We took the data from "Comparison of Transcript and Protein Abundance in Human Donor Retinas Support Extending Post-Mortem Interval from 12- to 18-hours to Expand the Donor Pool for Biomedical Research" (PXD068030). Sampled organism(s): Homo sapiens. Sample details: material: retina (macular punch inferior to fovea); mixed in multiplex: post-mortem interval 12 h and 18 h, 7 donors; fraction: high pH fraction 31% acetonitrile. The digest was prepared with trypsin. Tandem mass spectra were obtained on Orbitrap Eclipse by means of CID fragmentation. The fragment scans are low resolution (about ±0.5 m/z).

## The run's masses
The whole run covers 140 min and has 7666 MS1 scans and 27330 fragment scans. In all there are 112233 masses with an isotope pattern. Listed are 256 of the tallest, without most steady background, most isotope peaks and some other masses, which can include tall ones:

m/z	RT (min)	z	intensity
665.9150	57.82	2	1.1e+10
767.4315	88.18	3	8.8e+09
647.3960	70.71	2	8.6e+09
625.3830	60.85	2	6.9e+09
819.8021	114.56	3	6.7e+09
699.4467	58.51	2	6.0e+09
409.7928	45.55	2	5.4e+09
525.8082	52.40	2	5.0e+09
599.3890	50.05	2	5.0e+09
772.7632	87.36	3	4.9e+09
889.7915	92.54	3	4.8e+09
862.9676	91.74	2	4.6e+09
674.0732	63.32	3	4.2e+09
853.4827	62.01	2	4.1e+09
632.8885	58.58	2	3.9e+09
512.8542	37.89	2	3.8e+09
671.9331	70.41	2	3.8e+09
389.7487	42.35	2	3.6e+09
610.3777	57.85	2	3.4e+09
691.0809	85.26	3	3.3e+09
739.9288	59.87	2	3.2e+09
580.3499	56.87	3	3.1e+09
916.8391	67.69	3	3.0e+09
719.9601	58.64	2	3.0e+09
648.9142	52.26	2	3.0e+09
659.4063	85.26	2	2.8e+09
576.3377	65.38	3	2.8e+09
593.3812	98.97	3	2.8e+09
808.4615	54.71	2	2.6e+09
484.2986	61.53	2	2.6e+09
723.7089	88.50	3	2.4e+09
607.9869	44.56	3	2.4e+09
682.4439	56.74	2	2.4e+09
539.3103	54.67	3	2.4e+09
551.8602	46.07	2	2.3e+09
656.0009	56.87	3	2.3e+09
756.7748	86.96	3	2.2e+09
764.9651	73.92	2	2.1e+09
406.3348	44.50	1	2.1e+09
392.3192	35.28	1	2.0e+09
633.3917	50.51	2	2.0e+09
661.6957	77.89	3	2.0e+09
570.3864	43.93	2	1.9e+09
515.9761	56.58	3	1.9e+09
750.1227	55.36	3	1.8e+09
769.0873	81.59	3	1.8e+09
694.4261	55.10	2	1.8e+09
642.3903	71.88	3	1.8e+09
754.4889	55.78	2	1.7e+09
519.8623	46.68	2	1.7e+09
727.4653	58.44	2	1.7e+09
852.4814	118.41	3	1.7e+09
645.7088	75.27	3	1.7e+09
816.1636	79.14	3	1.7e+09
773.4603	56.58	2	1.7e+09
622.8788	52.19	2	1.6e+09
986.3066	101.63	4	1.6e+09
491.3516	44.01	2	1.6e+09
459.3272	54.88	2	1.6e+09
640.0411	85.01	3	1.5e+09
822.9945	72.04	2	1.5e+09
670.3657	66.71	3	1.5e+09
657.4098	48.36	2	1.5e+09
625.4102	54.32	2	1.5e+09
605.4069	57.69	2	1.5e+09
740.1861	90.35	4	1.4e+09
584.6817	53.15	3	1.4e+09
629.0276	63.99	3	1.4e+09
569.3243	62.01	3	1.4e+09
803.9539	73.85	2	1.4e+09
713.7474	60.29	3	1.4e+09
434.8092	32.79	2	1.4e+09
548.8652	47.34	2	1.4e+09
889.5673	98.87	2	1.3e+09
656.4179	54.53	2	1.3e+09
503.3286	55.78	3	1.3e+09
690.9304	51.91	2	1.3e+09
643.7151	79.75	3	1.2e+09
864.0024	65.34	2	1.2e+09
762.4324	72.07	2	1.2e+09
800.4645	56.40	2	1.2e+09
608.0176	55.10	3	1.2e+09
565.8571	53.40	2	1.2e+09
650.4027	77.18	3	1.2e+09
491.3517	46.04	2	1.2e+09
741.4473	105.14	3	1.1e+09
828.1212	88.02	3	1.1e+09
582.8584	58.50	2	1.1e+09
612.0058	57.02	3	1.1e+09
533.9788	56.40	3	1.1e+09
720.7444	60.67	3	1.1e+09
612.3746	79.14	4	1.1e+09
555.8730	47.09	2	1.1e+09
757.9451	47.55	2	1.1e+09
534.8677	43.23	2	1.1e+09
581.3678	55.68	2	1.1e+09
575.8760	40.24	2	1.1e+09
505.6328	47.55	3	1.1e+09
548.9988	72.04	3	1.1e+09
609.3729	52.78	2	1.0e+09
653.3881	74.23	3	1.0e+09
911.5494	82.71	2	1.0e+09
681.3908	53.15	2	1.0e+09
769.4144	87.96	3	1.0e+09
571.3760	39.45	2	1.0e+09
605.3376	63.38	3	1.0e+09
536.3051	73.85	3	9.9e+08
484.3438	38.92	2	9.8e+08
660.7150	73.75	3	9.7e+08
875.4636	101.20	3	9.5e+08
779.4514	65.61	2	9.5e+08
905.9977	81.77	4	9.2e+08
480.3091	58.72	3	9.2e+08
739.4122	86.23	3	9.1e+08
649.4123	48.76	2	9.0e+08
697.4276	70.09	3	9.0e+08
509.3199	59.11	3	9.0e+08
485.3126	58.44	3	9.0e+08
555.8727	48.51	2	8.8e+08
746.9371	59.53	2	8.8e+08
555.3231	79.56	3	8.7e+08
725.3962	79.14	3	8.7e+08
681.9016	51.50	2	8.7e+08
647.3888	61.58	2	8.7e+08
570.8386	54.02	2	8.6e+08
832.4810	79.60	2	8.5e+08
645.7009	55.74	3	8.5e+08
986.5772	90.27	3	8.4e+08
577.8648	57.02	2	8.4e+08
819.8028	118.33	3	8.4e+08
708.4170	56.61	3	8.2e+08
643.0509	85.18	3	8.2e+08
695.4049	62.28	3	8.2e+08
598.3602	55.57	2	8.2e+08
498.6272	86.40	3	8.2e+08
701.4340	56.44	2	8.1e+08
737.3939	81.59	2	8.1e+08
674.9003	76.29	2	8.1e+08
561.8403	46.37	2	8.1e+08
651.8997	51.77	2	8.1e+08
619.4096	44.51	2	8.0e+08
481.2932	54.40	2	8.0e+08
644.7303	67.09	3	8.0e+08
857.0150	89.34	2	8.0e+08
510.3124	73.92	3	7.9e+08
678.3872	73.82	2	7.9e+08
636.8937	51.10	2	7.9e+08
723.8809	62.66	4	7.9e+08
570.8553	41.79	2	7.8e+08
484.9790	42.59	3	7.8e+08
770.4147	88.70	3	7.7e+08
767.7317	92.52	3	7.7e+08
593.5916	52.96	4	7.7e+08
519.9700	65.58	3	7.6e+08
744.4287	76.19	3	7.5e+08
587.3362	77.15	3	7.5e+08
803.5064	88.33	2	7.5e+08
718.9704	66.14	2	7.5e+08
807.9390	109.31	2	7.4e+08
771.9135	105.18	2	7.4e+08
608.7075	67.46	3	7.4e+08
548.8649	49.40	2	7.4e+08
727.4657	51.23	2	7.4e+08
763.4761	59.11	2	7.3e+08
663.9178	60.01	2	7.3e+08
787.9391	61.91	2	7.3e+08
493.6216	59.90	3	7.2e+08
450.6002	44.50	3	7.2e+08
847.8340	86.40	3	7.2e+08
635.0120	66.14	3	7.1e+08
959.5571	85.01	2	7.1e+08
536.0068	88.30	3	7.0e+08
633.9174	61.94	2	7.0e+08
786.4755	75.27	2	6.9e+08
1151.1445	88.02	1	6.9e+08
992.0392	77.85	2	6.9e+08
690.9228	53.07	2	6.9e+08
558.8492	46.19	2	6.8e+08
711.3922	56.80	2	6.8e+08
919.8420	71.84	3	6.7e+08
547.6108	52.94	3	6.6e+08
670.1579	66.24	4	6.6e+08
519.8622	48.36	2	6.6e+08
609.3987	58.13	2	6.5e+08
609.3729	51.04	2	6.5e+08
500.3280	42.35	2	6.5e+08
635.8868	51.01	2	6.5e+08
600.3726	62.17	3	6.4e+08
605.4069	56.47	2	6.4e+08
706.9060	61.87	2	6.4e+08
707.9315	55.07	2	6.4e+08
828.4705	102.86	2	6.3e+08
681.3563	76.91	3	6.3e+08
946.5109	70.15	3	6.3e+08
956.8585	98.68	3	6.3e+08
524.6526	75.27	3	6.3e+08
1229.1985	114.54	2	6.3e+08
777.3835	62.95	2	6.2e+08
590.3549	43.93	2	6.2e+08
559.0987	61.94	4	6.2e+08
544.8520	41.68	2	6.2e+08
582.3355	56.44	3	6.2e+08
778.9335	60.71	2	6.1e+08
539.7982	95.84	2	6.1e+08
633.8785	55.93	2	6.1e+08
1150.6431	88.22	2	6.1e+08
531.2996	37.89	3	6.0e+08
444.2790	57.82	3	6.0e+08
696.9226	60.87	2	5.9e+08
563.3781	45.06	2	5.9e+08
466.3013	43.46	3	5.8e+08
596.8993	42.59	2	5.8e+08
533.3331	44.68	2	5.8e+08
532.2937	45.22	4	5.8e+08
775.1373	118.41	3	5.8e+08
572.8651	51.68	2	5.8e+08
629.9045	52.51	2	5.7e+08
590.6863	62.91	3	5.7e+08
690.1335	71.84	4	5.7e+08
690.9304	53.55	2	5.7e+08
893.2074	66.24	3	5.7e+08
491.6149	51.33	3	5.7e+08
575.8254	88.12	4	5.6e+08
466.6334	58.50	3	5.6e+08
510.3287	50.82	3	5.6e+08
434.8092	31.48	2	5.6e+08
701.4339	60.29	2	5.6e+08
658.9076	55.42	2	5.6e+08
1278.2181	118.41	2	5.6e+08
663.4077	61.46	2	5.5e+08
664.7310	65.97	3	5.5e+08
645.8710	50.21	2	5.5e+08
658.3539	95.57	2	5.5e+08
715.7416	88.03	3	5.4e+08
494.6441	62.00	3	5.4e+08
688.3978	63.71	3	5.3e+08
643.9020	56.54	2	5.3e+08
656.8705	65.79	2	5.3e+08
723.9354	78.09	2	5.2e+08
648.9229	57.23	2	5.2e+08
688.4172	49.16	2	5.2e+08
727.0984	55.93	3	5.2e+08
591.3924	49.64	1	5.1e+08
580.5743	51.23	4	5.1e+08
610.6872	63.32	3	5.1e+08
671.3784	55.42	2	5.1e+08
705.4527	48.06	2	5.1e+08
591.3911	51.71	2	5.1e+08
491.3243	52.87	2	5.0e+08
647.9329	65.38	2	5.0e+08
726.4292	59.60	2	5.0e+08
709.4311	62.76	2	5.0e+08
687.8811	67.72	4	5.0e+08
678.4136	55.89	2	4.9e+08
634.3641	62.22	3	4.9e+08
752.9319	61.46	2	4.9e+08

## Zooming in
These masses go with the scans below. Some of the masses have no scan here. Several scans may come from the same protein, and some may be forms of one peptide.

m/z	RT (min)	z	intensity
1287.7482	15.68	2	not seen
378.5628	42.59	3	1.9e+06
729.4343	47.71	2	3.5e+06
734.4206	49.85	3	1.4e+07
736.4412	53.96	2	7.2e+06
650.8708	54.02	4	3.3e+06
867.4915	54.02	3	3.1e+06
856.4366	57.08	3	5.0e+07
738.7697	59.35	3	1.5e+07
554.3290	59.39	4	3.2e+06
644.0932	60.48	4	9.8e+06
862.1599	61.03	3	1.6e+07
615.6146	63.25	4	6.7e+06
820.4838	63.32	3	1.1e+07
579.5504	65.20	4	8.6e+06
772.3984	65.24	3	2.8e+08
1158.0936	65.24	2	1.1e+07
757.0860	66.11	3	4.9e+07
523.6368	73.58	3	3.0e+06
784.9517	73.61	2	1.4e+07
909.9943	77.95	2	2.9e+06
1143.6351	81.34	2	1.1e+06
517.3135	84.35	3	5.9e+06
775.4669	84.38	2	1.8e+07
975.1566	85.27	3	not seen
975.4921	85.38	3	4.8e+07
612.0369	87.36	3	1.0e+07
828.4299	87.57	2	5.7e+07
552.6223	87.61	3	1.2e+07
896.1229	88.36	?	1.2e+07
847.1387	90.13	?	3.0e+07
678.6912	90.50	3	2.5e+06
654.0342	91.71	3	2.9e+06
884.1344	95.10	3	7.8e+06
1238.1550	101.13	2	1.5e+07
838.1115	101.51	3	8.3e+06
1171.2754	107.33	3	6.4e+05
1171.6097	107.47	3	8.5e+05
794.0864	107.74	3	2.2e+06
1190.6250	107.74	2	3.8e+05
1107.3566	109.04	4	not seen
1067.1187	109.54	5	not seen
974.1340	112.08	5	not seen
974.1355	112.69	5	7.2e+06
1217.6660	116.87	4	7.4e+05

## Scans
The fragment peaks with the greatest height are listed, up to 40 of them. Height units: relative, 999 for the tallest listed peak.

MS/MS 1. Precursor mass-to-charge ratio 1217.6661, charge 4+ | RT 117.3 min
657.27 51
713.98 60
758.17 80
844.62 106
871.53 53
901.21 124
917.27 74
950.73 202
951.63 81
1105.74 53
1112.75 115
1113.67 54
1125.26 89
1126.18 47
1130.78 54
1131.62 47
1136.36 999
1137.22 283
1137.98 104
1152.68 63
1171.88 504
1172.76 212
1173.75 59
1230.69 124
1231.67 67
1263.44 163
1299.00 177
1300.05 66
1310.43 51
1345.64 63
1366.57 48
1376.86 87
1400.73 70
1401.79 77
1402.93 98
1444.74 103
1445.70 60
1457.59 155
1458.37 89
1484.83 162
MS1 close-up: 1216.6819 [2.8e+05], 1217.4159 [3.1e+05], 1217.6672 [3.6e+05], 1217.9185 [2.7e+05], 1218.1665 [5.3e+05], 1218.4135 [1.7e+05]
Peak identities:
758.17 y4
1105.74 y7
1400.73 y10
1136.36 y15(2+)
1171.88 y16(2+)
1402.93 y20(2+)
1230.69 b10
1444.74 b12
844.62 b15(2+)
901.21 b16(2+)
950.73 b17(2+)
1125.26 b20(2+)
1263.44 b22(2+)
1299.00 b23(2+)
1231.67 b10 13C
1445.70 b12 13C
What it could be:
* (+304.21)-AIAANEADAVTLDAGLVYDAYLAPNNLK(+304.21)PVVAEFYGSK(+304.21) isolated at M+1 (0.80)

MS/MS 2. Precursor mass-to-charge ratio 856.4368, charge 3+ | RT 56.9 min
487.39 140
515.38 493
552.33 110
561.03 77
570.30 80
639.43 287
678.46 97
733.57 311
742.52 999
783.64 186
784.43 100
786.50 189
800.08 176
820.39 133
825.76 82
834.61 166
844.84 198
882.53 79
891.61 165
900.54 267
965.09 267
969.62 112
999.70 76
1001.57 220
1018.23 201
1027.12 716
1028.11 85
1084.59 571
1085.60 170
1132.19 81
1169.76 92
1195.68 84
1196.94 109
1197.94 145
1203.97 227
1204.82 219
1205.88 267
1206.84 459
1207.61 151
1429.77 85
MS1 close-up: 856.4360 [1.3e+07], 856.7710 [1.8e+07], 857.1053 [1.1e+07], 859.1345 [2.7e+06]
Peak identities: no assignments
What it could be: unknown

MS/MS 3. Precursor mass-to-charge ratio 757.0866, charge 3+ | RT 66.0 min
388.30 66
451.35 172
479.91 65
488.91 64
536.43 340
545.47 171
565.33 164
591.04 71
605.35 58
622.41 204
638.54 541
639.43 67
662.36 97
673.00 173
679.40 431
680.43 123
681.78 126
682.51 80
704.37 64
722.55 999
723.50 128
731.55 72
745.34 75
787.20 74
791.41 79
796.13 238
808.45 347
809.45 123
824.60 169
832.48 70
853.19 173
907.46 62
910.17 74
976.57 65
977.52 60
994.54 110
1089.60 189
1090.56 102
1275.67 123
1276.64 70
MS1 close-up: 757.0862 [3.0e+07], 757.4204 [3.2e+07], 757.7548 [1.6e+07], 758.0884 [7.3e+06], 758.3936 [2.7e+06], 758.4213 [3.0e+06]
Peak identities:
451.35 y1
565.33 y2
622.41 y3
679.40 y4
808.45 y5
907.46 y6
994.54 y7
591.04 y8(2+)
704.37 b5
832.48 b6
1089.60 b9
545.47 b9(2+)
1275.67 b10
638.54 b10(2+)
731.55 b12(2+)
796.13 b13(2+)
824.60 b14(2+)
853.19 b15(2+)
910.17 b16(2+)
662.36 y4-17
791.41 y5-17
479.91 b8-18(2+)
536.43 b9-18(2+)
673.00 b11-18(2+)
722.55 b12-18(2+)
681.78 b11(2+) or y10-18(2+)
680.43 y4 13C
809.45 y5 13C
1090.56 b9 13C
What it could be:
* (+304.21)-SLAGAQGSLWSVEGGNK(+304.21) (0.99)

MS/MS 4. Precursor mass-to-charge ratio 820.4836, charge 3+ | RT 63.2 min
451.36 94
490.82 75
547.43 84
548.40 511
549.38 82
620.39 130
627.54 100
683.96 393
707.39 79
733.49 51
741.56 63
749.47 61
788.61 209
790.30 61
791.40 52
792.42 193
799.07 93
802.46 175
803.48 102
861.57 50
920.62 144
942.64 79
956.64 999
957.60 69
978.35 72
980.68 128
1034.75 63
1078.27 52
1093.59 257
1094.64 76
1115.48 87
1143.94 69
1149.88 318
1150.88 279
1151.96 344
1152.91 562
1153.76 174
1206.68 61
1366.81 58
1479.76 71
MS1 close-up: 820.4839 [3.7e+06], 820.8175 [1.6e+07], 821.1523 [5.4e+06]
Peak identities:
451.36 y1
548.40 y2
980.68 y3
490.82 y3(2+)
627.54 y5(2+)
741.56 y7(2+)
920.62 y11(2+)
978.35 y12(2+)
1034.75 y13(2+)
620.39 b3
792.42 b5
1093.59 b8
1206.68 b9
683.96 b10(2+)
1479.76 b11
956.64 b12(2+)
547.43 b8(2+) or y4(2+)
549.38 y2 13C
1094.64 b8 13C
What it could be:
* (+304.21)-SLDTASVDLC(+57.02)IK(+304.21)PK(+304.21) (0.99)

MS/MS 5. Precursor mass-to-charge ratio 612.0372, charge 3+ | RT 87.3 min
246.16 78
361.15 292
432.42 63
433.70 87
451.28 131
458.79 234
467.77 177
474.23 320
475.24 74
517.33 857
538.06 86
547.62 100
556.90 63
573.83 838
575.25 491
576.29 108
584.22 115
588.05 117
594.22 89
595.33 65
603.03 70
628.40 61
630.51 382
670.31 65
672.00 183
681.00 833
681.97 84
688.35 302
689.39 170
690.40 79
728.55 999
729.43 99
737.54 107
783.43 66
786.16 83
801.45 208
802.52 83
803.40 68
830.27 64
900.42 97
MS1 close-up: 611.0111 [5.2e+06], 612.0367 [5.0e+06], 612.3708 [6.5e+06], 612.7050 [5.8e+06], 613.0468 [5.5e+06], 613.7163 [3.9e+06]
Peak identities:
246.16 y2
361.15 y3
474.23 y4
575.25 y5
688.35 y6
801.45 y7
900.42 y8
451.28 y8(2+)
467.77 b7(2+)
517.33 b8(2+)
573.83 b9(2+)
630.51 b10(2+)
681.00 b11(2+)
737.54 b12(2+)
670.31 y6-18
783.43 y7-18
458.79 b7-18(2+)
672.00 b11-18(2+)
728.55 b12-18(2+)
786.16 b13-18(2+)
475.24 y4 13C
576.29 y5 13C
689.39 y6 13C
802.52 y7 13C
What it could be:
* (+304.21)-TLTGGSLVLLTLDAR (0.99)

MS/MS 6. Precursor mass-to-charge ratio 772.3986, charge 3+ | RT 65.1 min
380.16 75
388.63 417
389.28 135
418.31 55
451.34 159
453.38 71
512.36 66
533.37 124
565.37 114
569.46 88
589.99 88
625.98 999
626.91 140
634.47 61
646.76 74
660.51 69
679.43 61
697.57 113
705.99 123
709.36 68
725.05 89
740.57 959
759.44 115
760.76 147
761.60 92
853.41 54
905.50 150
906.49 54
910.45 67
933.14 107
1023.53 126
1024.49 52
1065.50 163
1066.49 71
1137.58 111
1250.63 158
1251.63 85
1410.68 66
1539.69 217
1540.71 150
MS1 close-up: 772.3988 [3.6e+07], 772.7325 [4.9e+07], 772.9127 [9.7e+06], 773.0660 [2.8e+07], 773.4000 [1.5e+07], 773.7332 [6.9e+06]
Peak identities:
451.34 y1
565.37 y2
679.43 y3
388.63 y4(2+)
905.50 y5
453.38 y5(2+)
1065.50 y6
533.37 y6(2+)
589.99 y7(2+)
646.76 y8(2+)
418.31 b1
709.36 b3
853.41 b5
910.45 b6
1023.53 b7
512.36 b7(2+)
1137.58 b8
569.46 b8(2+)
1250.63 b9
625.98 b9(2+)
1410.68 b10
705.99 b10(2+)
1539.69 b11
933.14 b14(2+)
759.44 y4-17
906.49 y5 13C
1024.49 b7 13C
1066.49 y6 13C
1251.63 b9 13C
1540.71 b11 13C
What it could be:
* (+304.21)-LC(+57.02)MGSGLNLC(+57.02)EPNNK(+304.21) (0.99)

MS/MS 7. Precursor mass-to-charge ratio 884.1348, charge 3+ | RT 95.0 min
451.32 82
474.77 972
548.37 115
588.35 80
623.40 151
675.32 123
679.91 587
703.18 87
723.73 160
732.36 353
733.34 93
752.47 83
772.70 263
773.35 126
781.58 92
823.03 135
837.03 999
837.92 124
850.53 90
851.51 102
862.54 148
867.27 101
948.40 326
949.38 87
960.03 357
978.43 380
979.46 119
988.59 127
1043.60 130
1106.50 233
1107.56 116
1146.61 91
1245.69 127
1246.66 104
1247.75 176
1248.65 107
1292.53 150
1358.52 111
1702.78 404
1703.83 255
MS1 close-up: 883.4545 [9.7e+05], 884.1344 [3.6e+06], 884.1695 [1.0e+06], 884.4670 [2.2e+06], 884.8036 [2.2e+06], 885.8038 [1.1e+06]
Peak identities:
588.35 y6
675.32 y7
732.36 y8
978.43 y10
1106.50 y11
1292.53 y12
703.18 y13(2+)
1702.78 y16
948.40 b5
474.77 b5(2+)
1245.69 b8
623.40 b8(2+)
1358.52 b9
679.91 b9(2+)
772.70 b10(2+)
837.03 b11(2+)
960.03 b13(2+)
988.59 b14(2+)
1146.61 b18(2+)
733.34 y8 13C
949.38 b5 13C
979.46 y10 13C
1107.56 y11 13C
1246.66 b8 13C
1703.83 y16 13C
What it could be:
* (+304.21)-NREEDPSLLWQVFGSATGLAR (0.90)

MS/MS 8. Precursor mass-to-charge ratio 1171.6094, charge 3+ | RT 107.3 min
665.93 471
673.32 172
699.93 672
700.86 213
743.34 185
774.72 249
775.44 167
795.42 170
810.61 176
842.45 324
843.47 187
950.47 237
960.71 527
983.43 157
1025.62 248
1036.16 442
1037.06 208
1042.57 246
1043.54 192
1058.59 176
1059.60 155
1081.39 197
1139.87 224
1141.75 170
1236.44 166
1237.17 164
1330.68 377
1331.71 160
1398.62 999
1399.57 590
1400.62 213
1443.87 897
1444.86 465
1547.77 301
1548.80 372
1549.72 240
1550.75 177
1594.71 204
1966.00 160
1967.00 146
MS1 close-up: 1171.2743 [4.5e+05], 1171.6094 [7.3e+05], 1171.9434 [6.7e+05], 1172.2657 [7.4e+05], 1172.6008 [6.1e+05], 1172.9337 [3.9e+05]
Peak identities:
1547.77 y10
774.72 y10(2+)
743.34 b3
842.45 b4
1042.57 b6
983.43 b15(2+)
1081.39 b17(2+)
843.47 b4 13C
1043.54 b6 13C
What it could be:
* (+304.21)-QFYVSIQPPVGELMAPVFM(+15.99)SENEFK(+304.21) isolated at M+1 (0.30)
* (+304.21)-QFYVSIQPPVGELMAPVFM(+15.99)SEN(+0.98)EFK(+304.21) (0.25)
Either deamidation, or the instrument picked a heavier isotope.

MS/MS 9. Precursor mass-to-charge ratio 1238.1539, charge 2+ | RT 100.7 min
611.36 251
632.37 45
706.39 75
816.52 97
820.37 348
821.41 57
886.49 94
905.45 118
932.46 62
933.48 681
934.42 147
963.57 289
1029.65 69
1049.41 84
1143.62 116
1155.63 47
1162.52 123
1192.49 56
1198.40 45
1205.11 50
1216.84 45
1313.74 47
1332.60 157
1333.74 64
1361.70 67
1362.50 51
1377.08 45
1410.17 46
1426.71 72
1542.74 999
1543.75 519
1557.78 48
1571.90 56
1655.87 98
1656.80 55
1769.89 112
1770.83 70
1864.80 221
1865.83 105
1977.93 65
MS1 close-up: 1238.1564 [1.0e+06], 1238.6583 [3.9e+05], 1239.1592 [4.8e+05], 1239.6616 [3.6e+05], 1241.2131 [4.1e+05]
Peak identities:
611.36 y5
886.49 y7
1049.41 y8
1162.52 y9
1332.60 y11
1542.74 y13
1655.87 y14
1769.89 y15
706.39 b4
820.37 b5
933.48 b6
1143.62 b8
1313.74 b10
1426.71 b11
1864.80 b14
1977.93 b15
1571.90 b12-18
905.45 a6
821.41 b5 13C
934.42 b6 13C
1333.74 y11 13C
1543.75 y13 13C
1656.80 y14 13C
1770.83 y15 13C
1865.83 b14 13C
What it could be:
* (+304.21)-SAGWNIPIGLLYC(+57.02)DLPEPR (0.99)

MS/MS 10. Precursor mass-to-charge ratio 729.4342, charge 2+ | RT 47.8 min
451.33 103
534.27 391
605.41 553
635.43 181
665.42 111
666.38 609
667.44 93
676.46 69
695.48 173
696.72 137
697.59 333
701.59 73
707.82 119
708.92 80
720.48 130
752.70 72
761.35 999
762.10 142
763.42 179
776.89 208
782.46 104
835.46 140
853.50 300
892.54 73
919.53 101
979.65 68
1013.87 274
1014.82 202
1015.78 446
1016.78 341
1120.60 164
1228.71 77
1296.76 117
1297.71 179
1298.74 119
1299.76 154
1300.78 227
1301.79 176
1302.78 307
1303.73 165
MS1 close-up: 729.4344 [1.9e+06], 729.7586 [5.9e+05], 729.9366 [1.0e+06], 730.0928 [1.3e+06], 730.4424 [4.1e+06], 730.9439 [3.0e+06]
Peak identities:
451.33 y1
605.41 y3
676.46 y4
763.42 y5
919.53 y7
534.27 y8(2+)
695.48 b4
782.46 b5
853.50 b6
835.46 b6-18
979.65 a8
720.48 precursor-18(2+)
What it could be:
* (+304.21)-SFGVSAPGK(+304.21) (0.99)

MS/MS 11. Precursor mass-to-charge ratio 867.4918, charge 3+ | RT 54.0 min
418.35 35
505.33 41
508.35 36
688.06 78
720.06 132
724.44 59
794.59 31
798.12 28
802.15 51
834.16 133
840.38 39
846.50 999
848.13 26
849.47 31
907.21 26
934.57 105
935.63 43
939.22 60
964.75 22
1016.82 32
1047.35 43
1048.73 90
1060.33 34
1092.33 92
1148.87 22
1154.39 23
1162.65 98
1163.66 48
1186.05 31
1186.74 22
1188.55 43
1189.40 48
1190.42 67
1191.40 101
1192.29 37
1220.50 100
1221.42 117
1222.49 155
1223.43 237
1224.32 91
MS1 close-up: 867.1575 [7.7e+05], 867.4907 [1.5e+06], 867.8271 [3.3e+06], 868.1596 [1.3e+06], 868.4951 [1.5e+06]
Peak identities:
508.35 y2
724.44 y4
934.57 y6
1162.65 y8
798.12 y9(2+)
964.75 y12(2+)
1048.73 y14(2+)
1092.33 y15(2+)
418.35 b1
505.33 b2
720.06 b8(2+)
834.16 b10(2+)
939.22 b12(2+)
935.63 y6 13C
1163.66 y8 13C
What it could be:
* (+304.21)-LSPAGEM(+15.99)K(+304.21)PMPLSEGK(+304.21) (0.99)

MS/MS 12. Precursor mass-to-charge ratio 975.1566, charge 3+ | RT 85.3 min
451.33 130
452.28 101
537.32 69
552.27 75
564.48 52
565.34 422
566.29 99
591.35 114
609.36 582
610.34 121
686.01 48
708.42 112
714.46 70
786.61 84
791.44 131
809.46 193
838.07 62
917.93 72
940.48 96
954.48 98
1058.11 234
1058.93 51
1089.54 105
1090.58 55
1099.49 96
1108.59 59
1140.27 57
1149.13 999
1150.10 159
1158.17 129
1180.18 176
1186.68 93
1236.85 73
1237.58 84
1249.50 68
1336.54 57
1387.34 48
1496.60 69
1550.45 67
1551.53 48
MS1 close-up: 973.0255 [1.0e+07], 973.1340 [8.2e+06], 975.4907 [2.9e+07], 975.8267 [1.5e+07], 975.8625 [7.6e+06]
Peak identities:
451.33 y1
552.27 y2
609.36 y3
708.42 y4
809.46 y5
686.01 y9(2+)
714.46 y10(2+)
838.07 y12(2+)
917.93 y13(2+)
1180.18 y18(2+)
565.34 b2
791.44 b4
1089.54 b7
1249.50 b8
1336.54 b9
1496.60 b10
1108.59 b16(2+)
1158.17 b17(2+)
1186.68 b18(2+)
591.35 y3-18
954.48 y6-18
1099.49 b16-18(2+)
1149.13 b17-18(2+)
537.32 a2
1058.11 b15(2+) or y16-18(2+)
566.29 b2 13C
610.34 y3 13C
1090.58 b7 13C
What it could be:
* (+304.21)-FIPEGLQC(+57.02)SC(+57.02)GPDWYTVGTK(+304.21) (0.99)

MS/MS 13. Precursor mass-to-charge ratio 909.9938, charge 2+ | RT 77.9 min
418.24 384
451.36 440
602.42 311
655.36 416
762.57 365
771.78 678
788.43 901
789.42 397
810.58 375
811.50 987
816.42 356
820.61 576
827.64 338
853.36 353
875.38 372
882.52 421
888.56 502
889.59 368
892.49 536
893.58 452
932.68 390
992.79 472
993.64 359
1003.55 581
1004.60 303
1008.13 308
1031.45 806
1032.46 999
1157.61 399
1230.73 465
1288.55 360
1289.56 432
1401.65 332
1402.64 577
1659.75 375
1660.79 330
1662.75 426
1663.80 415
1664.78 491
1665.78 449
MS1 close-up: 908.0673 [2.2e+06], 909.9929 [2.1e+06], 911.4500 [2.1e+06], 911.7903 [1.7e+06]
Peak identities:
816.42 y7
1031.45 y9
1288.55 y12
1401.65 y13
418.24 b1
602.42 b3
788.43 b5
875.38 b6
1003.55 b7
655.36 b4-18
789.42 b5 13C
1004.60 b7 13C
What it could be:
* (+304.21)-LLAADSQPWGGPFR (0.90)

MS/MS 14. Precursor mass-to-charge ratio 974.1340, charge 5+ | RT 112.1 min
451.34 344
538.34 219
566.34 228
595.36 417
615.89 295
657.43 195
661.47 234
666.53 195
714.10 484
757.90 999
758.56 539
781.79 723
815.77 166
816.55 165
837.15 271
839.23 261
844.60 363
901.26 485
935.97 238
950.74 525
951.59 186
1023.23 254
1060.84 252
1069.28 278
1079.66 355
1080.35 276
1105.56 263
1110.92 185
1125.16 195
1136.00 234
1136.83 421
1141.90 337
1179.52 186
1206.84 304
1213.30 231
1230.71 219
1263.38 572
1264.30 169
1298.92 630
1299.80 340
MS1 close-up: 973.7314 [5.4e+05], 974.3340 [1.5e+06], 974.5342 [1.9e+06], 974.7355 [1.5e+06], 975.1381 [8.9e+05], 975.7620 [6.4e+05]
Peak identities:
451.34 y1
538.34 y2
595.36 y3
758.56 y4
1105.56 y7
1060.84 y23(3+)
1079.66 y24(3+)
1141.90 y26(3+)
1179.52 y27(3+)
1213.30 y28(3+)
566.34 b9(2+)
1230.71 b10
615.89 b10(2+)
666.53 b11(2+)
844.60 b15(2+)
1125.16 b20(2+)
1206.84 b21(2+)
1263.38 b22(2+)
1298.92 b23(2+)
What it could be:
* (+304.21)-AIAANEADAVTLDAGLVYDAYLAPNNLK(+304.21)PVVAEFYGSK(+304.21) (0.90)

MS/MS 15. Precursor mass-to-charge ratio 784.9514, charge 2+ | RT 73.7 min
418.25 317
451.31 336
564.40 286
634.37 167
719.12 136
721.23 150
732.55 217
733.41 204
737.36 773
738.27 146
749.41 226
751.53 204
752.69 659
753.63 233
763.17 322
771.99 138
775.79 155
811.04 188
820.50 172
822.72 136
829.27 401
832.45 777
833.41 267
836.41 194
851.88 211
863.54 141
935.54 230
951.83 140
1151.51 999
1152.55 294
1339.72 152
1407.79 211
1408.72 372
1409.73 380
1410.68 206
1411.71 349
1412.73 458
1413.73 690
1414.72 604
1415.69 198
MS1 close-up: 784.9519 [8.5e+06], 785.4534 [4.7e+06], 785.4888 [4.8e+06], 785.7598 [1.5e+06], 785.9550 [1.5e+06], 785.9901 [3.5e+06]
Peak identities:
634.37 y6
733.41 y7
832.45 y8
1151.51 y11
418.25 b1
737.36 b4
836.41 b5
935.54 b6
775.79 precursor-18(2+)
738.27 b4 13C
833.41 y8 13C
1152.55 y11 13C
What it could be:
* (+304.21)-IGFDVVTLSGTR (0.90)

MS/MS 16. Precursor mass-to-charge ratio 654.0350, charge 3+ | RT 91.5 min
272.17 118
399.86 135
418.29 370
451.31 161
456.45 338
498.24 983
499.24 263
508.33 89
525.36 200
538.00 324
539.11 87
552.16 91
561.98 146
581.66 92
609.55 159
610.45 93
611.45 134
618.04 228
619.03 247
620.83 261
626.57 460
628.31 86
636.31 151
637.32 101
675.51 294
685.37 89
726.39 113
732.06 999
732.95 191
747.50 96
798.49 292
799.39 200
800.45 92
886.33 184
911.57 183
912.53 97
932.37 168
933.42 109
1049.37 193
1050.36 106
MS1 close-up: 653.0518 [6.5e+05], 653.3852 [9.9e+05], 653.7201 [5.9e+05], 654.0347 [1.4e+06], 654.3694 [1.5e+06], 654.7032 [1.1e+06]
Compared with scan 9, this peptide measures about 515.21 Da lighter. The peaks in common include that scan's y5, y7 and y8. Shifted by that mass: scan 9's b6 to 418.29 (b1 here), b8 to 628.31 (b3 here), b10 to 798.49 (b5 here), b11 to 911.57 (b6 here).
Peak identities:
272.17 y2
498.24 y4
611.45 y5
726.39 y6
886.33 y7
1049.37 y8
525.36 y8(2+)
581.66 y9(2+)
418.29 b1
628.31 b3
685.37 b4
798.49 b5
911.57 b6
456.45 b6(2+)
538.00 b7(2+)
618.04 b8(2+)
675.51 b9(2+)
732.06 b10(2+)
499.24 y4 13C
912.53 b6 13C
1050.36 y8 13C
What it could be:
* (+304.21)-IPIGLLYC(+57.02)DLPEPR (0.99)

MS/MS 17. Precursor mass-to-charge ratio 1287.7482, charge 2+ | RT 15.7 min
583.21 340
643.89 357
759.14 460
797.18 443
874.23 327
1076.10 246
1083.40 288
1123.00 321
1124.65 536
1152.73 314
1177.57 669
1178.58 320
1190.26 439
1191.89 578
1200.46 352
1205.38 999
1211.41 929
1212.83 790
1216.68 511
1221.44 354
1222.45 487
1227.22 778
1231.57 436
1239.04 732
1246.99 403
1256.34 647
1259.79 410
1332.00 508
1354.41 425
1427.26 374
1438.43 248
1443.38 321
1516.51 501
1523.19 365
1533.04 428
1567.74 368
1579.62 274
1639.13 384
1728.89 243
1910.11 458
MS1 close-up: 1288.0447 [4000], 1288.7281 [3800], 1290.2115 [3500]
Peak identities: no assignments
What it could be: not identified

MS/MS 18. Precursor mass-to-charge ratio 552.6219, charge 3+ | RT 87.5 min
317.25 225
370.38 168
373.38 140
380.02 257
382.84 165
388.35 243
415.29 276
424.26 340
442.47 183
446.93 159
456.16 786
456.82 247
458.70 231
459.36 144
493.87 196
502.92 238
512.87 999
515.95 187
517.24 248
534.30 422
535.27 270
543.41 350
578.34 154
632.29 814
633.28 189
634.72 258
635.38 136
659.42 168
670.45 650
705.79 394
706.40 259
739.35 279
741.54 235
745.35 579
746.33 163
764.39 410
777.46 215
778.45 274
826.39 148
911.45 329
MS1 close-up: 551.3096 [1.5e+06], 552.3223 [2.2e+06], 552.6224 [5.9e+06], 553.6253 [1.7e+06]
Peak identities:
317.25 y3
388.35 y4
517.24 y5
632.29 y6
745.35 y7
373.38 y7(2+)
446.93 y8(2+)
578.34 b2
764.39 b3
911.45 b4
512.87 b5(2+)
634.72 b7(2+)
670.45 b8(2+)
705.79 b9(2+)
741.54 b10(2+)
633.28 y6 13C
What it could be:
* (+304.21)-LC(+57.02)WFLDEAAAR (0.99)

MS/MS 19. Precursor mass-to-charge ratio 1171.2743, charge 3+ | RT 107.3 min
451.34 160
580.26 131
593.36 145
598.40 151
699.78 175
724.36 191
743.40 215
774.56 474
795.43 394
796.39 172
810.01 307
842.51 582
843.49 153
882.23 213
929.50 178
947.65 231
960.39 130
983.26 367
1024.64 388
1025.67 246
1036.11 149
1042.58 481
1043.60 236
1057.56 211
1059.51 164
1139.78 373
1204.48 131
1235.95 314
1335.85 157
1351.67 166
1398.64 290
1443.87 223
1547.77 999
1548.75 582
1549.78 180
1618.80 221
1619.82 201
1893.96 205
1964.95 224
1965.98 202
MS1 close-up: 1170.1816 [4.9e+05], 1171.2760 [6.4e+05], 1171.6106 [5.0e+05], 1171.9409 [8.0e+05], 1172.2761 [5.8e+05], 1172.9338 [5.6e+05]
Peak identities:
451.34 y1
598.40 y2
1057.56 y6
1204.48 y7
1351.67 y8
1547.77 y10
774.56 y10(2+)
1618.80 y11
810.01 y11(2+)
1235.95 y19(2+)
1335.85 y21(2+)
580.26 b2
743.40 b3
842.51 b4
929.50 b5
1042.58 b6
882.23 b13(2+)
1893.96 b14
947.65 b14(2+)
1964.95 b15
983.26 b15(2+)
1024.64 b6-18 or y15(2+)
843.49 b4 13C
1043.60 b6 13C
1548.75 y10 13C
1619.82 y11 13C
1965.98 b15 13C
What it could be:
* (+304.21)-QFYVSIQPPVGELMAPVFM(+15.99)SENEFK(+304.21) (0.99)

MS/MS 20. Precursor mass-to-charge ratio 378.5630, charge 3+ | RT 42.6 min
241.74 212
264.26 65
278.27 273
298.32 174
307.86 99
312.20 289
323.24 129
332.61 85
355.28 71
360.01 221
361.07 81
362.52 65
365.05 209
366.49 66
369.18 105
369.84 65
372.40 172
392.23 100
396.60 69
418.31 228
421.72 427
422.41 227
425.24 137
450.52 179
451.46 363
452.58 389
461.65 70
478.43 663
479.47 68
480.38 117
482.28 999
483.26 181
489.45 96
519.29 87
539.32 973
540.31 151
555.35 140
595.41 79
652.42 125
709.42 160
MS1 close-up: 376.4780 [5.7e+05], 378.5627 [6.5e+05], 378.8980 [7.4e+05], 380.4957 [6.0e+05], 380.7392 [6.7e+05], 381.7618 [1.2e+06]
Peak identities:
312.20 y2
425.24 y3
482.28 y4
241.74 y4(2+)
595.41 y5
298.32 y5(2+)
392.23 b1
539.32 b2
652.42 b3
709.42 b4
355.28 b4(2+)
480.38 b6(2+)
483.26 y4 13C
540.31 b2 13C
What it could be:
* (+304.21)-SFLGIHR (0.99)

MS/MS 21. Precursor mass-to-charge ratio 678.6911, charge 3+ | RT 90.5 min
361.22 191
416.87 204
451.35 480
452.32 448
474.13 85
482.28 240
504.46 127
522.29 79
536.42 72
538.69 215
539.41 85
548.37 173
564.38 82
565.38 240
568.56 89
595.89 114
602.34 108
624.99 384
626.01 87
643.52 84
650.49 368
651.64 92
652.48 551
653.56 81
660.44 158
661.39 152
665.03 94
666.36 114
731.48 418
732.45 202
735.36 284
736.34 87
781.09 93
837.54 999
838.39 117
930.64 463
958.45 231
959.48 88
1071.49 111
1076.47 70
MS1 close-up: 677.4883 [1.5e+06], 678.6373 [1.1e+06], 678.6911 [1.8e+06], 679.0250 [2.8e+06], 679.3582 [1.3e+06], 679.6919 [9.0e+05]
Peak identities:
361.22 y2
474.13 y3
602.34 y4
731.48 y5
958.45 y7
1071.49 y8
536.42 y8(2+)
650.49 y10(2+)
522.29 b2
735.36 b4
416.87 b5(2+)
1076.47 b7
538.69 b7(2+)
595.89 b8(2+)
652.48 b9(2+)
781.09 b11(2+)
837.54 b12(2+)
930.64 b13(2+)
643.52 b9-18(2+)
732.45 y5 13C
736.34 b4 13C
959.48 y7 13C
What it could be:
* (+304.21)-GC(+57.02)VNPMINIEQLWR (0.99)

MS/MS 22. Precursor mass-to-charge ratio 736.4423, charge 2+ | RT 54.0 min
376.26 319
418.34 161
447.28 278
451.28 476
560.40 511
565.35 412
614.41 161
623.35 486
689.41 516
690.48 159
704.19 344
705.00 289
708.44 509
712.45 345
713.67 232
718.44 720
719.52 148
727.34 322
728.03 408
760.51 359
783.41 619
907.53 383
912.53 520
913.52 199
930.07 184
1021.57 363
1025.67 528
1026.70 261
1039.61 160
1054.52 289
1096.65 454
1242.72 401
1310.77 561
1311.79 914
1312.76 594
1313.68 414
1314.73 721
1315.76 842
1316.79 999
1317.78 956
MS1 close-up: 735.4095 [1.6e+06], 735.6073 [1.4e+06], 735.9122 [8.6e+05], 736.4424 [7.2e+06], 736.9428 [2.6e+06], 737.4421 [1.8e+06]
Peak identities:
451.28 y1
565.35 y2
712.45 y3
783.41 y4
912.53 y5
1025.67 y6
1096.65 y7
376.26 b1
447.28 b2
560.40 b3
689.41 b4
760.51 b5
907.53 b6
1021.57 b7
727.34 precursor-18(2+)
690.48 b4 13C
913.52 y5 13C
1026.70 y6 13C
What it could be:
* (+304.21)-AAIEAFNK(+304.21) (0.99)

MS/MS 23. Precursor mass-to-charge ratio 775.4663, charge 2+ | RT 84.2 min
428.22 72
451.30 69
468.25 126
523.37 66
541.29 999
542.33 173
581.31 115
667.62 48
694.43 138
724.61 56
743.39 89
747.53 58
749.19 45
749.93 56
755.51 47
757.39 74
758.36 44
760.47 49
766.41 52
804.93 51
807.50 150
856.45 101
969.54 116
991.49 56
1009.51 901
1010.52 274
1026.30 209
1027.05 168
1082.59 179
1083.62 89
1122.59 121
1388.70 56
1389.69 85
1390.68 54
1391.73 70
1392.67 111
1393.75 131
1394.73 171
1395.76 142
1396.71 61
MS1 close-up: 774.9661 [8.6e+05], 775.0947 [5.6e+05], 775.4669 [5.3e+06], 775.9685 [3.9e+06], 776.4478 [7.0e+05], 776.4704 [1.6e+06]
Peak identities:
428.22 y4
541.29 y5
743.39 y7
856.45 y8
969.54 y9
1082.59 y10
468.25 b1
581.31 b2
694.43 b3
807.50 b4
1009.51 b6
1122.59 b7
523.37 y5-18
991.49 b6-18
766.41 precursor-18(2+)
542.33 y5 13C
1010.52 b6 13C
1083.62 y10 13C
What it could be:
* (+304.21)-YLLLSDLPGVR (0.99)

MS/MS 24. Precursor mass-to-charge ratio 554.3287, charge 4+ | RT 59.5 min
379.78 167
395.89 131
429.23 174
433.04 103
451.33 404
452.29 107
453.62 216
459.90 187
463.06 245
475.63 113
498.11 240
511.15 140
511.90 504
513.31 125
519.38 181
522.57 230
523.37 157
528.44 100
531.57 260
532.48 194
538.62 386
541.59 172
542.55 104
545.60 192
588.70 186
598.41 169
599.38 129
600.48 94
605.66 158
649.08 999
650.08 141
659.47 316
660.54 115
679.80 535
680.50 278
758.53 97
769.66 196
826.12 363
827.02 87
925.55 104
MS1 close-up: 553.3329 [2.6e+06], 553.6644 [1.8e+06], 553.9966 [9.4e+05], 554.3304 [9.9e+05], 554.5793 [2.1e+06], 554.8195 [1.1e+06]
Peak identities:
451.33 y1
649.08 y9(2+)
531.57 b2
659.47 b3
826.12 b12(2+)
769.66 b11(2+) or y11-18(2+)
452.29 y1 13C
660.54 b3 13C
What it could be:
* (+304.21)-LLQMQPAQHGEIIK(+304.21) (0.99)

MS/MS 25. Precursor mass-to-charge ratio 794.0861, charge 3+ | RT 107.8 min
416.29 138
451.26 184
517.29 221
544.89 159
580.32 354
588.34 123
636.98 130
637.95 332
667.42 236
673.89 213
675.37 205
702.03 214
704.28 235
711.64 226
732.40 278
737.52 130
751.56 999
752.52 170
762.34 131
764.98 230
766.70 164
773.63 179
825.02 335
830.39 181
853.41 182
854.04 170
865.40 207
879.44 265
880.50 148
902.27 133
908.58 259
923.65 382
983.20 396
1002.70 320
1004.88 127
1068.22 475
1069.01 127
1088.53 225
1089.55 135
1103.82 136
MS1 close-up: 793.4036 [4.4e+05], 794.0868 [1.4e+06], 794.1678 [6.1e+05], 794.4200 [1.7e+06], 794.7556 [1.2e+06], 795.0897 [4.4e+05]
Compared with scan 7, the neutral mass is about 270.15 Da lighter. Shared peaks include scan 7's y6, y7 and y8. Shifted by that mass, divided by the ion's charge: scan 7's b9 to 1088.53 (b7 here), b11(2+) to 702.03 (b9(2+) here), b13(2+) to 825.02 (b11(2+) here), b14(2+) to 853.41 (b12(2+) here).
Peak identities:
416.29 y4
517.29 y5
588.34 y6
675.37 y7
732.40 y8
879.44 y9
1088.53 b7
702.03 b9(2+)
751.56 b10(2+)
825.02 b11(2+)
853.41 b12(2+)
983.20 b15(2+)
1068.22 b17(2+)
1103.82 b18(2+)
923.65 b14-18(2+)
1002.70 b16-18(2+)
544.89 y11-18(2+) or b7(2+)
637.95 b8(2+) or y12-18(2+)
880.50 y9 13C
1089.55 b7 13C
What it could be:
* (+304.21)-EEDPSLLWQVFGSATGLAR (0.90)

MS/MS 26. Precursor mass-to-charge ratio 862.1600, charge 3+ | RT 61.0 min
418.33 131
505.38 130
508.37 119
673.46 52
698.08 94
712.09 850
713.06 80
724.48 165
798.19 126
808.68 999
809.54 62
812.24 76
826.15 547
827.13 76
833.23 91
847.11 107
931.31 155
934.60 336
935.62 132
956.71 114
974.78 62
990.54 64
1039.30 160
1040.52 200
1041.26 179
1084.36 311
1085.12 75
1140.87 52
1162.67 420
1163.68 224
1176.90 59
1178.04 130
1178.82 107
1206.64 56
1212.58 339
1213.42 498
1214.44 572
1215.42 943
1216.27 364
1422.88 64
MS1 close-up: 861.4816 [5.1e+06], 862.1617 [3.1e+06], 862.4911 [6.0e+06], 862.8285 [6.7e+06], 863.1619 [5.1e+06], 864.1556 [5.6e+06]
Relative to scan 11, this peptide measures about 16.00 Da lighter. Recurring here: that scan's b1, b2, y2, y4, y6, y8 and y9(2+). Moved by the same mass, divided by the ion's charge: scan 11's b8(2+) to 712.09, b10(2+) to 826.15, b12(2+) to 931.31, y12(2+) to 956.71, y14(2+) to 1040.52.
Peak identities:
508.37 y2
724.48 y4
934.60 y6
1162.67 y8
798.19 y9(2+)
956.71 y12(2+)
1040.52 y14(2+)
1084.36 y15(2+)
418.33 b1
505.38 b2
673.46 b4
990.54 b7
1422.88 b8
712.09 b8(2+)
826.15 b10(2+)
931.31 b12(2+)
974.78 b13(2+)
1039.30 b14(2+)
935.62 y6 13C
1163.68 y8 13C
What it could be:
* (+304.21)-LSPAGEMK(+304.21)PMPLSEGK(+304.21) (0.99)

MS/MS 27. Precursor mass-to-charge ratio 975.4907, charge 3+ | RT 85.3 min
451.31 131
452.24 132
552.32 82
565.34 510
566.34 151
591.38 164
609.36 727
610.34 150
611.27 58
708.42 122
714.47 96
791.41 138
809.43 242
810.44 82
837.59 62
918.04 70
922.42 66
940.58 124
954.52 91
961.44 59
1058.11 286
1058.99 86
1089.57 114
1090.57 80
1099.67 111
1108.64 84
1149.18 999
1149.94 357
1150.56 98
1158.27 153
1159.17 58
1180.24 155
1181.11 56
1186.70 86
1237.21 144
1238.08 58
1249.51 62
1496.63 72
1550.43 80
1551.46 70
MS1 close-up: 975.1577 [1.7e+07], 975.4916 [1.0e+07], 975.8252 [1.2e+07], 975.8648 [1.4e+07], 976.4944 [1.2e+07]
Peak identities:
451.31 y1
552.32 y2
609.36 y3
708.42 y4
809.43 y5
714.47 y10(2+)
918.04 y13(2+)
1180.24 y18(2+)
452.24 b1
565.34 b2
791.41 b4
961.44 b6
1089.57 b7
1249.51 b8
1496.63 b10
1108.64 b16(2+)
1158.27 b17(2+)
1186.70 b18(2+)
1237.21 b19(2+)
591.38 y3-18
954.52 y6-18
1099.67 b16-18(2+)
1149.18 b17-18(2+)
1058.11 b15(2+) or y16-18(2+)
566.34 b2 13C
610.34 y3 13C
810.44 y5 13C
1090.57 b7 13C
What it could be:
* (+304.21)-FIPEGLQC(+57.02)SC(+57.02)GPDWYTVGTK(+304.21) isolated at M+1 (0.90)

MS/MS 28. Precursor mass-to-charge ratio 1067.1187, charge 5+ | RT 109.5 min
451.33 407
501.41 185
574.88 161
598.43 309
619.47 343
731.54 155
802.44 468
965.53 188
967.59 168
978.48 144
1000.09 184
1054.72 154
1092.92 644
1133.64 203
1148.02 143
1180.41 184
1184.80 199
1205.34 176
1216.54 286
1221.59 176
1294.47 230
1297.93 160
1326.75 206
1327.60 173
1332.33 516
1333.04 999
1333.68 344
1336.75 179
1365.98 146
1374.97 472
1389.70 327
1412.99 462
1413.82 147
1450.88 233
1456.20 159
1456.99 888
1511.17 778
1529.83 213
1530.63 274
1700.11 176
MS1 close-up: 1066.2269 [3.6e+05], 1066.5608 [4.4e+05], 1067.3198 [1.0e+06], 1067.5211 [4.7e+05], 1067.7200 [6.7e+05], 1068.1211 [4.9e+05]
Peak identities:
451.33 y1
598.43 y2
802.44 y4
965.53 y5
1333.04 y27(3+)
1389.70 y29(3+)
731.54 b4
619.47 b9(2+)
1336.75 b10
1374.97 b30(3+)
1412.99 b31(3+)
1511.17 b33(3+)
1529.83 b34(3+)
1365.98 y19(2+) or y28(3+)
What it could be:
* (+304.21)-VLDVSNSFAVPFDEDDK(+304.21)DDSVWFLDHDYLENMYGM(+15.99)FK(+304.21) (0.85)

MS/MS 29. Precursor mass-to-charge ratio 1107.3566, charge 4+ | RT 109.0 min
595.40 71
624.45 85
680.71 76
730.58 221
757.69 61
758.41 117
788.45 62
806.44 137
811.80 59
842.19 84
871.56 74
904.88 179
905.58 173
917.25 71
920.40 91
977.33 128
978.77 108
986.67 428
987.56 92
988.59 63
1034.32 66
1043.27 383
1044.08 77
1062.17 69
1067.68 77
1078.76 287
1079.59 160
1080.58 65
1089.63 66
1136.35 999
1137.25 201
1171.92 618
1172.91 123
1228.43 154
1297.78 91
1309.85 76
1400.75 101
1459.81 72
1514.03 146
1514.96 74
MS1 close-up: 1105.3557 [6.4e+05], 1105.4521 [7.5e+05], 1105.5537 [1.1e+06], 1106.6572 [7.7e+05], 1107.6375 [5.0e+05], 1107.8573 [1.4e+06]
Relative to scan 14, this peptide measures about 440.24 Da lighter. The peaks in common include scan 14's y3 and y4. Shifted by that mass, divided by the ion's charge: scan 14's b15(2+) to 624.45 (b10(2+) here), b21(2+) to 986.67 (b16(2+) here), b22(2+) to 1043.27 (b17(2+) here), b23(2+) to 1078.76 (b18(2+) here).
Peak identities:
595.40 y3
758.41 y4
905.58 y5
1400.75 y10
917.25 y11(2+)
1136.35 y15(2+)
1171.92 y16(2+)
1228.43 y17(2+)
1309.85 y18(2+)
624.45 b10(2+)
1459.81 b12
730.58 b12(2+)
986.67 b16(2+)
1043.27 b17(2+)
1078.76 b18(2+)
1297.78 b22(2+)
1514.03 b23(2+)
What it could be:
* (+304.21)-EADAVTLDAGLVYDAYLAPNNLK(+304.21)PVVAEFYGSK(+304.21) (0.90)

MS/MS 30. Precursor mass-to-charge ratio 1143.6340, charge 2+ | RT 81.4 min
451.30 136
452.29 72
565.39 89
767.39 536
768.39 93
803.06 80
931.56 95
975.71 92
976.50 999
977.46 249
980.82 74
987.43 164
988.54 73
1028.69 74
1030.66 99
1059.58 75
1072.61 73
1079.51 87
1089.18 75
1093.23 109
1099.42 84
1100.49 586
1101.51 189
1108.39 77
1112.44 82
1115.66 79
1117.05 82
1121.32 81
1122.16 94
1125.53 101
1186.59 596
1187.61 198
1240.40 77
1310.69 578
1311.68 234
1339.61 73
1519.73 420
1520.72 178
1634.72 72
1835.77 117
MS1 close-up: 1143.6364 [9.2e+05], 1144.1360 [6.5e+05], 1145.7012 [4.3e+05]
Peak identities:
451.30 y1
976.50 y6
1186.59 y8
1519.73 y11
1634.72 y12
565.39 b2
767.39 b4
987.43 b6
1100.49 b7
1310.69 b9
1835.77 b14
768.39 b4 13C
977.46 y6 13C
988.54 b6 13C
1101.51 b7 13C
1187.61 y8 13C
1311.68 b9 13C
1520.72 y11 13C
What it could be:
* (+304.21)-FLSN(+0.98)GYIPIPGQQDK(+304.21) (0.98)

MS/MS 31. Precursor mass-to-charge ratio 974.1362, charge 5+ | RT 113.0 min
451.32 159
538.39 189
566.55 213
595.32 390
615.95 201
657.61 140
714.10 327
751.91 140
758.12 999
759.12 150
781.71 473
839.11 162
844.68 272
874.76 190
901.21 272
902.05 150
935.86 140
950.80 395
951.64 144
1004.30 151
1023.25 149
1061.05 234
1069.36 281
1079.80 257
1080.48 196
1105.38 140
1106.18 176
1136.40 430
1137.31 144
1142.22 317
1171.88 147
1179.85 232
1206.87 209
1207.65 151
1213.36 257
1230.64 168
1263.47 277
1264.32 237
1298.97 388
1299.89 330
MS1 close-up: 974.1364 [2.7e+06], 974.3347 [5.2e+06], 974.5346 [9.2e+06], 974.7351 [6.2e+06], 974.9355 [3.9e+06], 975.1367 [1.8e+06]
The same precursor as scan 14. The peaks in common include scan 14's b22(2+), b23(2+), y1, y2, y3, y7, y24(3+) and y28(3+).
Peak identities:
451.32 y1
538.39 y2
595.32 y3
1105.38 y7
1136.40 y15(2+)
1171.88 y16(2+)
935.86 y20(3+)
1079.80 y24(3+)
1213.36 y28(3+)
566.55 b9(2+)
1230.64 b10
844.68 b15(2+)
901.21 b16(2+)
950.80 b17(2+)
1206.87 b21(2+)
1263.47 b22(2+)
1298.97 b23(2+)
What it could be:
* (+304.21)-AIAANEADAVTLDAGLVYDAYLAPNNLK(+304.21)PVVAEFYGSK(+304.21) (0.90)

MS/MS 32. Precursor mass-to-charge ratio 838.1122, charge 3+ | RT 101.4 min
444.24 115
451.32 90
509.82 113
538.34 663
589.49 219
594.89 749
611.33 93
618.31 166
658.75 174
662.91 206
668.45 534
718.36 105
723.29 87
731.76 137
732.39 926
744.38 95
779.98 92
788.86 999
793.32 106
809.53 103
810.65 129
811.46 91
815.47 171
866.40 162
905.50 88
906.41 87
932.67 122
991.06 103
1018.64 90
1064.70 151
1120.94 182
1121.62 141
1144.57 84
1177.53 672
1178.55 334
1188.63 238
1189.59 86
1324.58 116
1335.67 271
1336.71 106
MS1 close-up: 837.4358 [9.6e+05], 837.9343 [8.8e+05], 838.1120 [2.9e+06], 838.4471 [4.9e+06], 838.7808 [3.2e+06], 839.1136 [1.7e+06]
Peak identities:
866.40 y8
1177.53 y11
589.49 y11(2+)
1324.58 y12
662.91 y12(2+)
905.50 b6
1018.64 b7
538.34 b8(2+)
1188.63 b9
594.89 b9(2+)
1335.67 b10
668.45 b10(2+)
991.06 b17(2+)
1064.70 b18(2+)
1120.94 b19(2+)
1178.55 y11 13C
1189.59 b9 13C
1336.71 b10 13C
What it could be:
* (+304.21)-AMPETAIGLFPDVGGGYFLPR (0.90)

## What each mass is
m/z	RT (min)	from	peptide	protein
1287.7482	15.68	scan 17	unassigned	-
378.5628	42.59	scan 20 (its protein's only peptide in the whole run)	(+304.21)-SFLGIHR	A2ML1 (rests on one peptide)
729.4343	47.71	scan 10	(+304.21)-SFGVSAPGK(+304.21)	AHNAK2
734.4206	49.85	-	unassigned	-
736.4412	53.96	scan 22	(+304.21)-AAIEAFNK(+304.21)	SRP68
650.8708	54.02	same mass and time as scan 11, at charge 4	(+304.21)-LSPAGEM(+15.99)K(+304.21)PMPLSEGK(+304.21)	BCL2L13
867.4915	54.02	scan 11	(+304.21)-LSPAGEM(+15.99)K(+304.21)PMPLSEGK(+304.21)	BCL2L13
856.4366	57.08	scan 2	unassigned	-
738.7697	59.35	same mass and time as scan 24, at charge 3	(+304.21)-LLQMQPAQHGEIIK(+304.21)	AP3B2 (or a close relative)
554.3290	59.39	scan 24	(+304.21)-LLQMQPAQHGEIIK(+304.21)	AP3B2 (or a close relative)
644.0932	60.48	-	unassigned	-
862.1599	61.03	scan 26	(+304.21)-LSPAGEMK(+304.21)PMPLSEGK(+304.21)	BCL2L13
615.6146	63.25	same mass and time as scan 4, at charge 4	(+304.21)-SLDTASVDLC(+57.02)IK(+304.21)PK(+304.21)	TMLHE
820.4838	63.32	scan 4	(+304.21)-SLDTASVDLC(+57.02)IK(+304.21)PK(+304.21)	TMLHE
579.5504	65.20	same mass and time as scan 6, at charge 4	(+304.21)-LC(+57.02)MGSGLNLC(+57.02)EPNNK(+304.21)	TF
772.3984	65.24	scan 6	(+304.21)-LC(+57.02)MGSGLNLC(+57.02)EPNNK(+304.21)	TF
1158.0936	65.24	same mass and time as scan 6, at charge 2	(+304.21)-LC(+57.02)MGSGLNLC(+57.02)EPNNK(+304.21)	TF
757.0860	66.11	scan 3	(+304.21)-SLAGAQGSLWSVEGGNK(+304.21)	PCYOX1L
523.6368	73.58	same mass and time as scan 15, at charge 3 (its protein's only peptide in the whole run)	(+304.21)-IGFDVVTLSGTR	NTPCR (rests on one peptide)
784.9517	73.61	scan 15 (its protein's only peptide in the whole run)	(+304.21)-IGFDVVTLSGTR	NTPCR (rests on one peptide)
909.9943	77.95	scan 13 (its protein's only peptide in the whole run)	(+304.21)-LLAADSQPWGGPFR	CRB2 (rests on one peptide)
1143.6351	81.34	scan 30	(+304.21)-FLSN(+0.98)GYIPIPGQQDK(+304.21)	MYH10
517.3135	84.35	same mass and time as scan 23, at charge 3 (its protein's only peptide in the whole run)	(+304.21)-YLLLSDLPGVR	DMAC2L (rests on one peptide)
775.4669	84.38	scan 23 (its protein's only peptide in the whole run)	(+304.21)-YLLLSDLPGVR	DMAC2L (rests on one peptide)
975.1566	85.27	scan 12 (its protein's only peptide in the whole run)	(+304.21)-FIPEGLQC(+57.02)SC(+57.02)GPDWYTVGTK(+304.21)	OPN1SW (rests on one peptide)
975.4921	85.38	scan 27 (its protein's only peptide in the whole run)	(+304.21)-FIPEGLQC(+57.02)SC(+57.02)GPDWYTVGTK(+304.21) isolated at M+1	OPN1SW (rests on one peptide)
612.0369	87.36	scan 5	(+304.21)-TLTGGSLVLLTLDAR	AP3B2
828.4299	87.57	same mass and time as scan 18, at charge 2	(+304.21)-LC(+57.02)WFLDEAAAR	PGLS
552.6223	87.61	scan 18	(+304.21)-LC(+57.02)WFLDEAAAR	PGLS
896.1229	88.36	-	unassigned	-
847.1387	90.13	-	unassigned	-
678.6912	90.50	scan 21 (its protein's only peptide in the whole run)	(+304.21)-GC(+57.02)VNPMINIEQLWR	CSTF3 (rests on one peptide)
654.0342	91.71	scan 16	(+304.21)-IPIGLLYC(+57.02)DLPEPR	TF
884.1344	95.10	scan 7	(+304.21)-NREEDPSLLWQVFGSATGLAR	CACNA2D1
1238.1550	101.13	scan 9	(+304.21)-SAGWNIPIGLLYC(+57.02)DLPEPR	TF
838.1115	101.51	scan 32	(+304.21)-AMPETAIGLFPDVGGGYFLPR	HIBCH
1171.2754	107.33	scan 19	(+304.21)-QFYVSIQPPVGELMAPVFM(+15.99)SENEFK(+304.21)	AP3B2
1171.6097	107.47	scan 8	(+304.21)-QFYVSIQPPVGELMAPVFM(+15.99)SENEFK(+304.21) isolated at M+1 (only a guess)	AP3B2, if the peptide is right
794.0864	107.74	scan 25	(+304.21)-EEDPSLLWQVFGSATGLAR	CACNA2D1
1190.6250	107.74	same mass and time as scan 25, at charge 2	(+304.21)-EEDPSLLWQVFGSATGLAR	CACNA2D1
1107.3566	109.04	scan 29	(+304.21)-EADAVTLDAGLVYDAYLAPNNLK(+304.21)PVVAEFYGSK(+304.21)	TF
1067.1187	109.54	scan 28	(+304.21)-VLDVSNSFAVPFDEDDK(+304.21)DDSVWFLDHDYLENMYGM(+15.99)FK(+304.21)	PSMD7
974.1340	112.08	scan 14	(+304.21)-AIAANEADAVTLDAGLVYDAYLAPNNLK(+304.21)PVVAEFYGSK(+304.21)	TF
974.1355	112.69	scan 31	(+304.21)-AIAANEADAVTLDAGLVYDAYLAPNNLK(+304.21)PVVAEFYGSK(+304.21)	TF
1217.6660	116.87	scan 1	(+304.21)-AIAANEADAVTLDAGLVYDAYLAPNNLK(+304.21)PVVAEFYGSK(+304.21) isolated at M+1 (uncertain)	TF, if the peptide is right

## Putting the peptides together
- Scans 5, 19 and 24: 3 peptides of AP-3 complex subunit beta-2 (AP3B2, Q13367). These scans cover residues 473-486, 959-983 and 1038-1052 of its 1082 residues. 1 of the peptides could also come from a close relative. Scan 8 may belong here too.
- Scans 6, 9, 14, 16, 29 and 31: 5 peptides of Serotransferrin (TF, P02787). These scans cover residues 70-107, 144-162 and 516-530 of its 698 residues. Scan 1 may belong here too.
- Scans 7 and 25: 2 peptides of Voltage-dependent calcium channel subunit alpha-2/delta-1 (CACNA2D1, P54289). These scans cover residues 196-216 of its 1103 residues.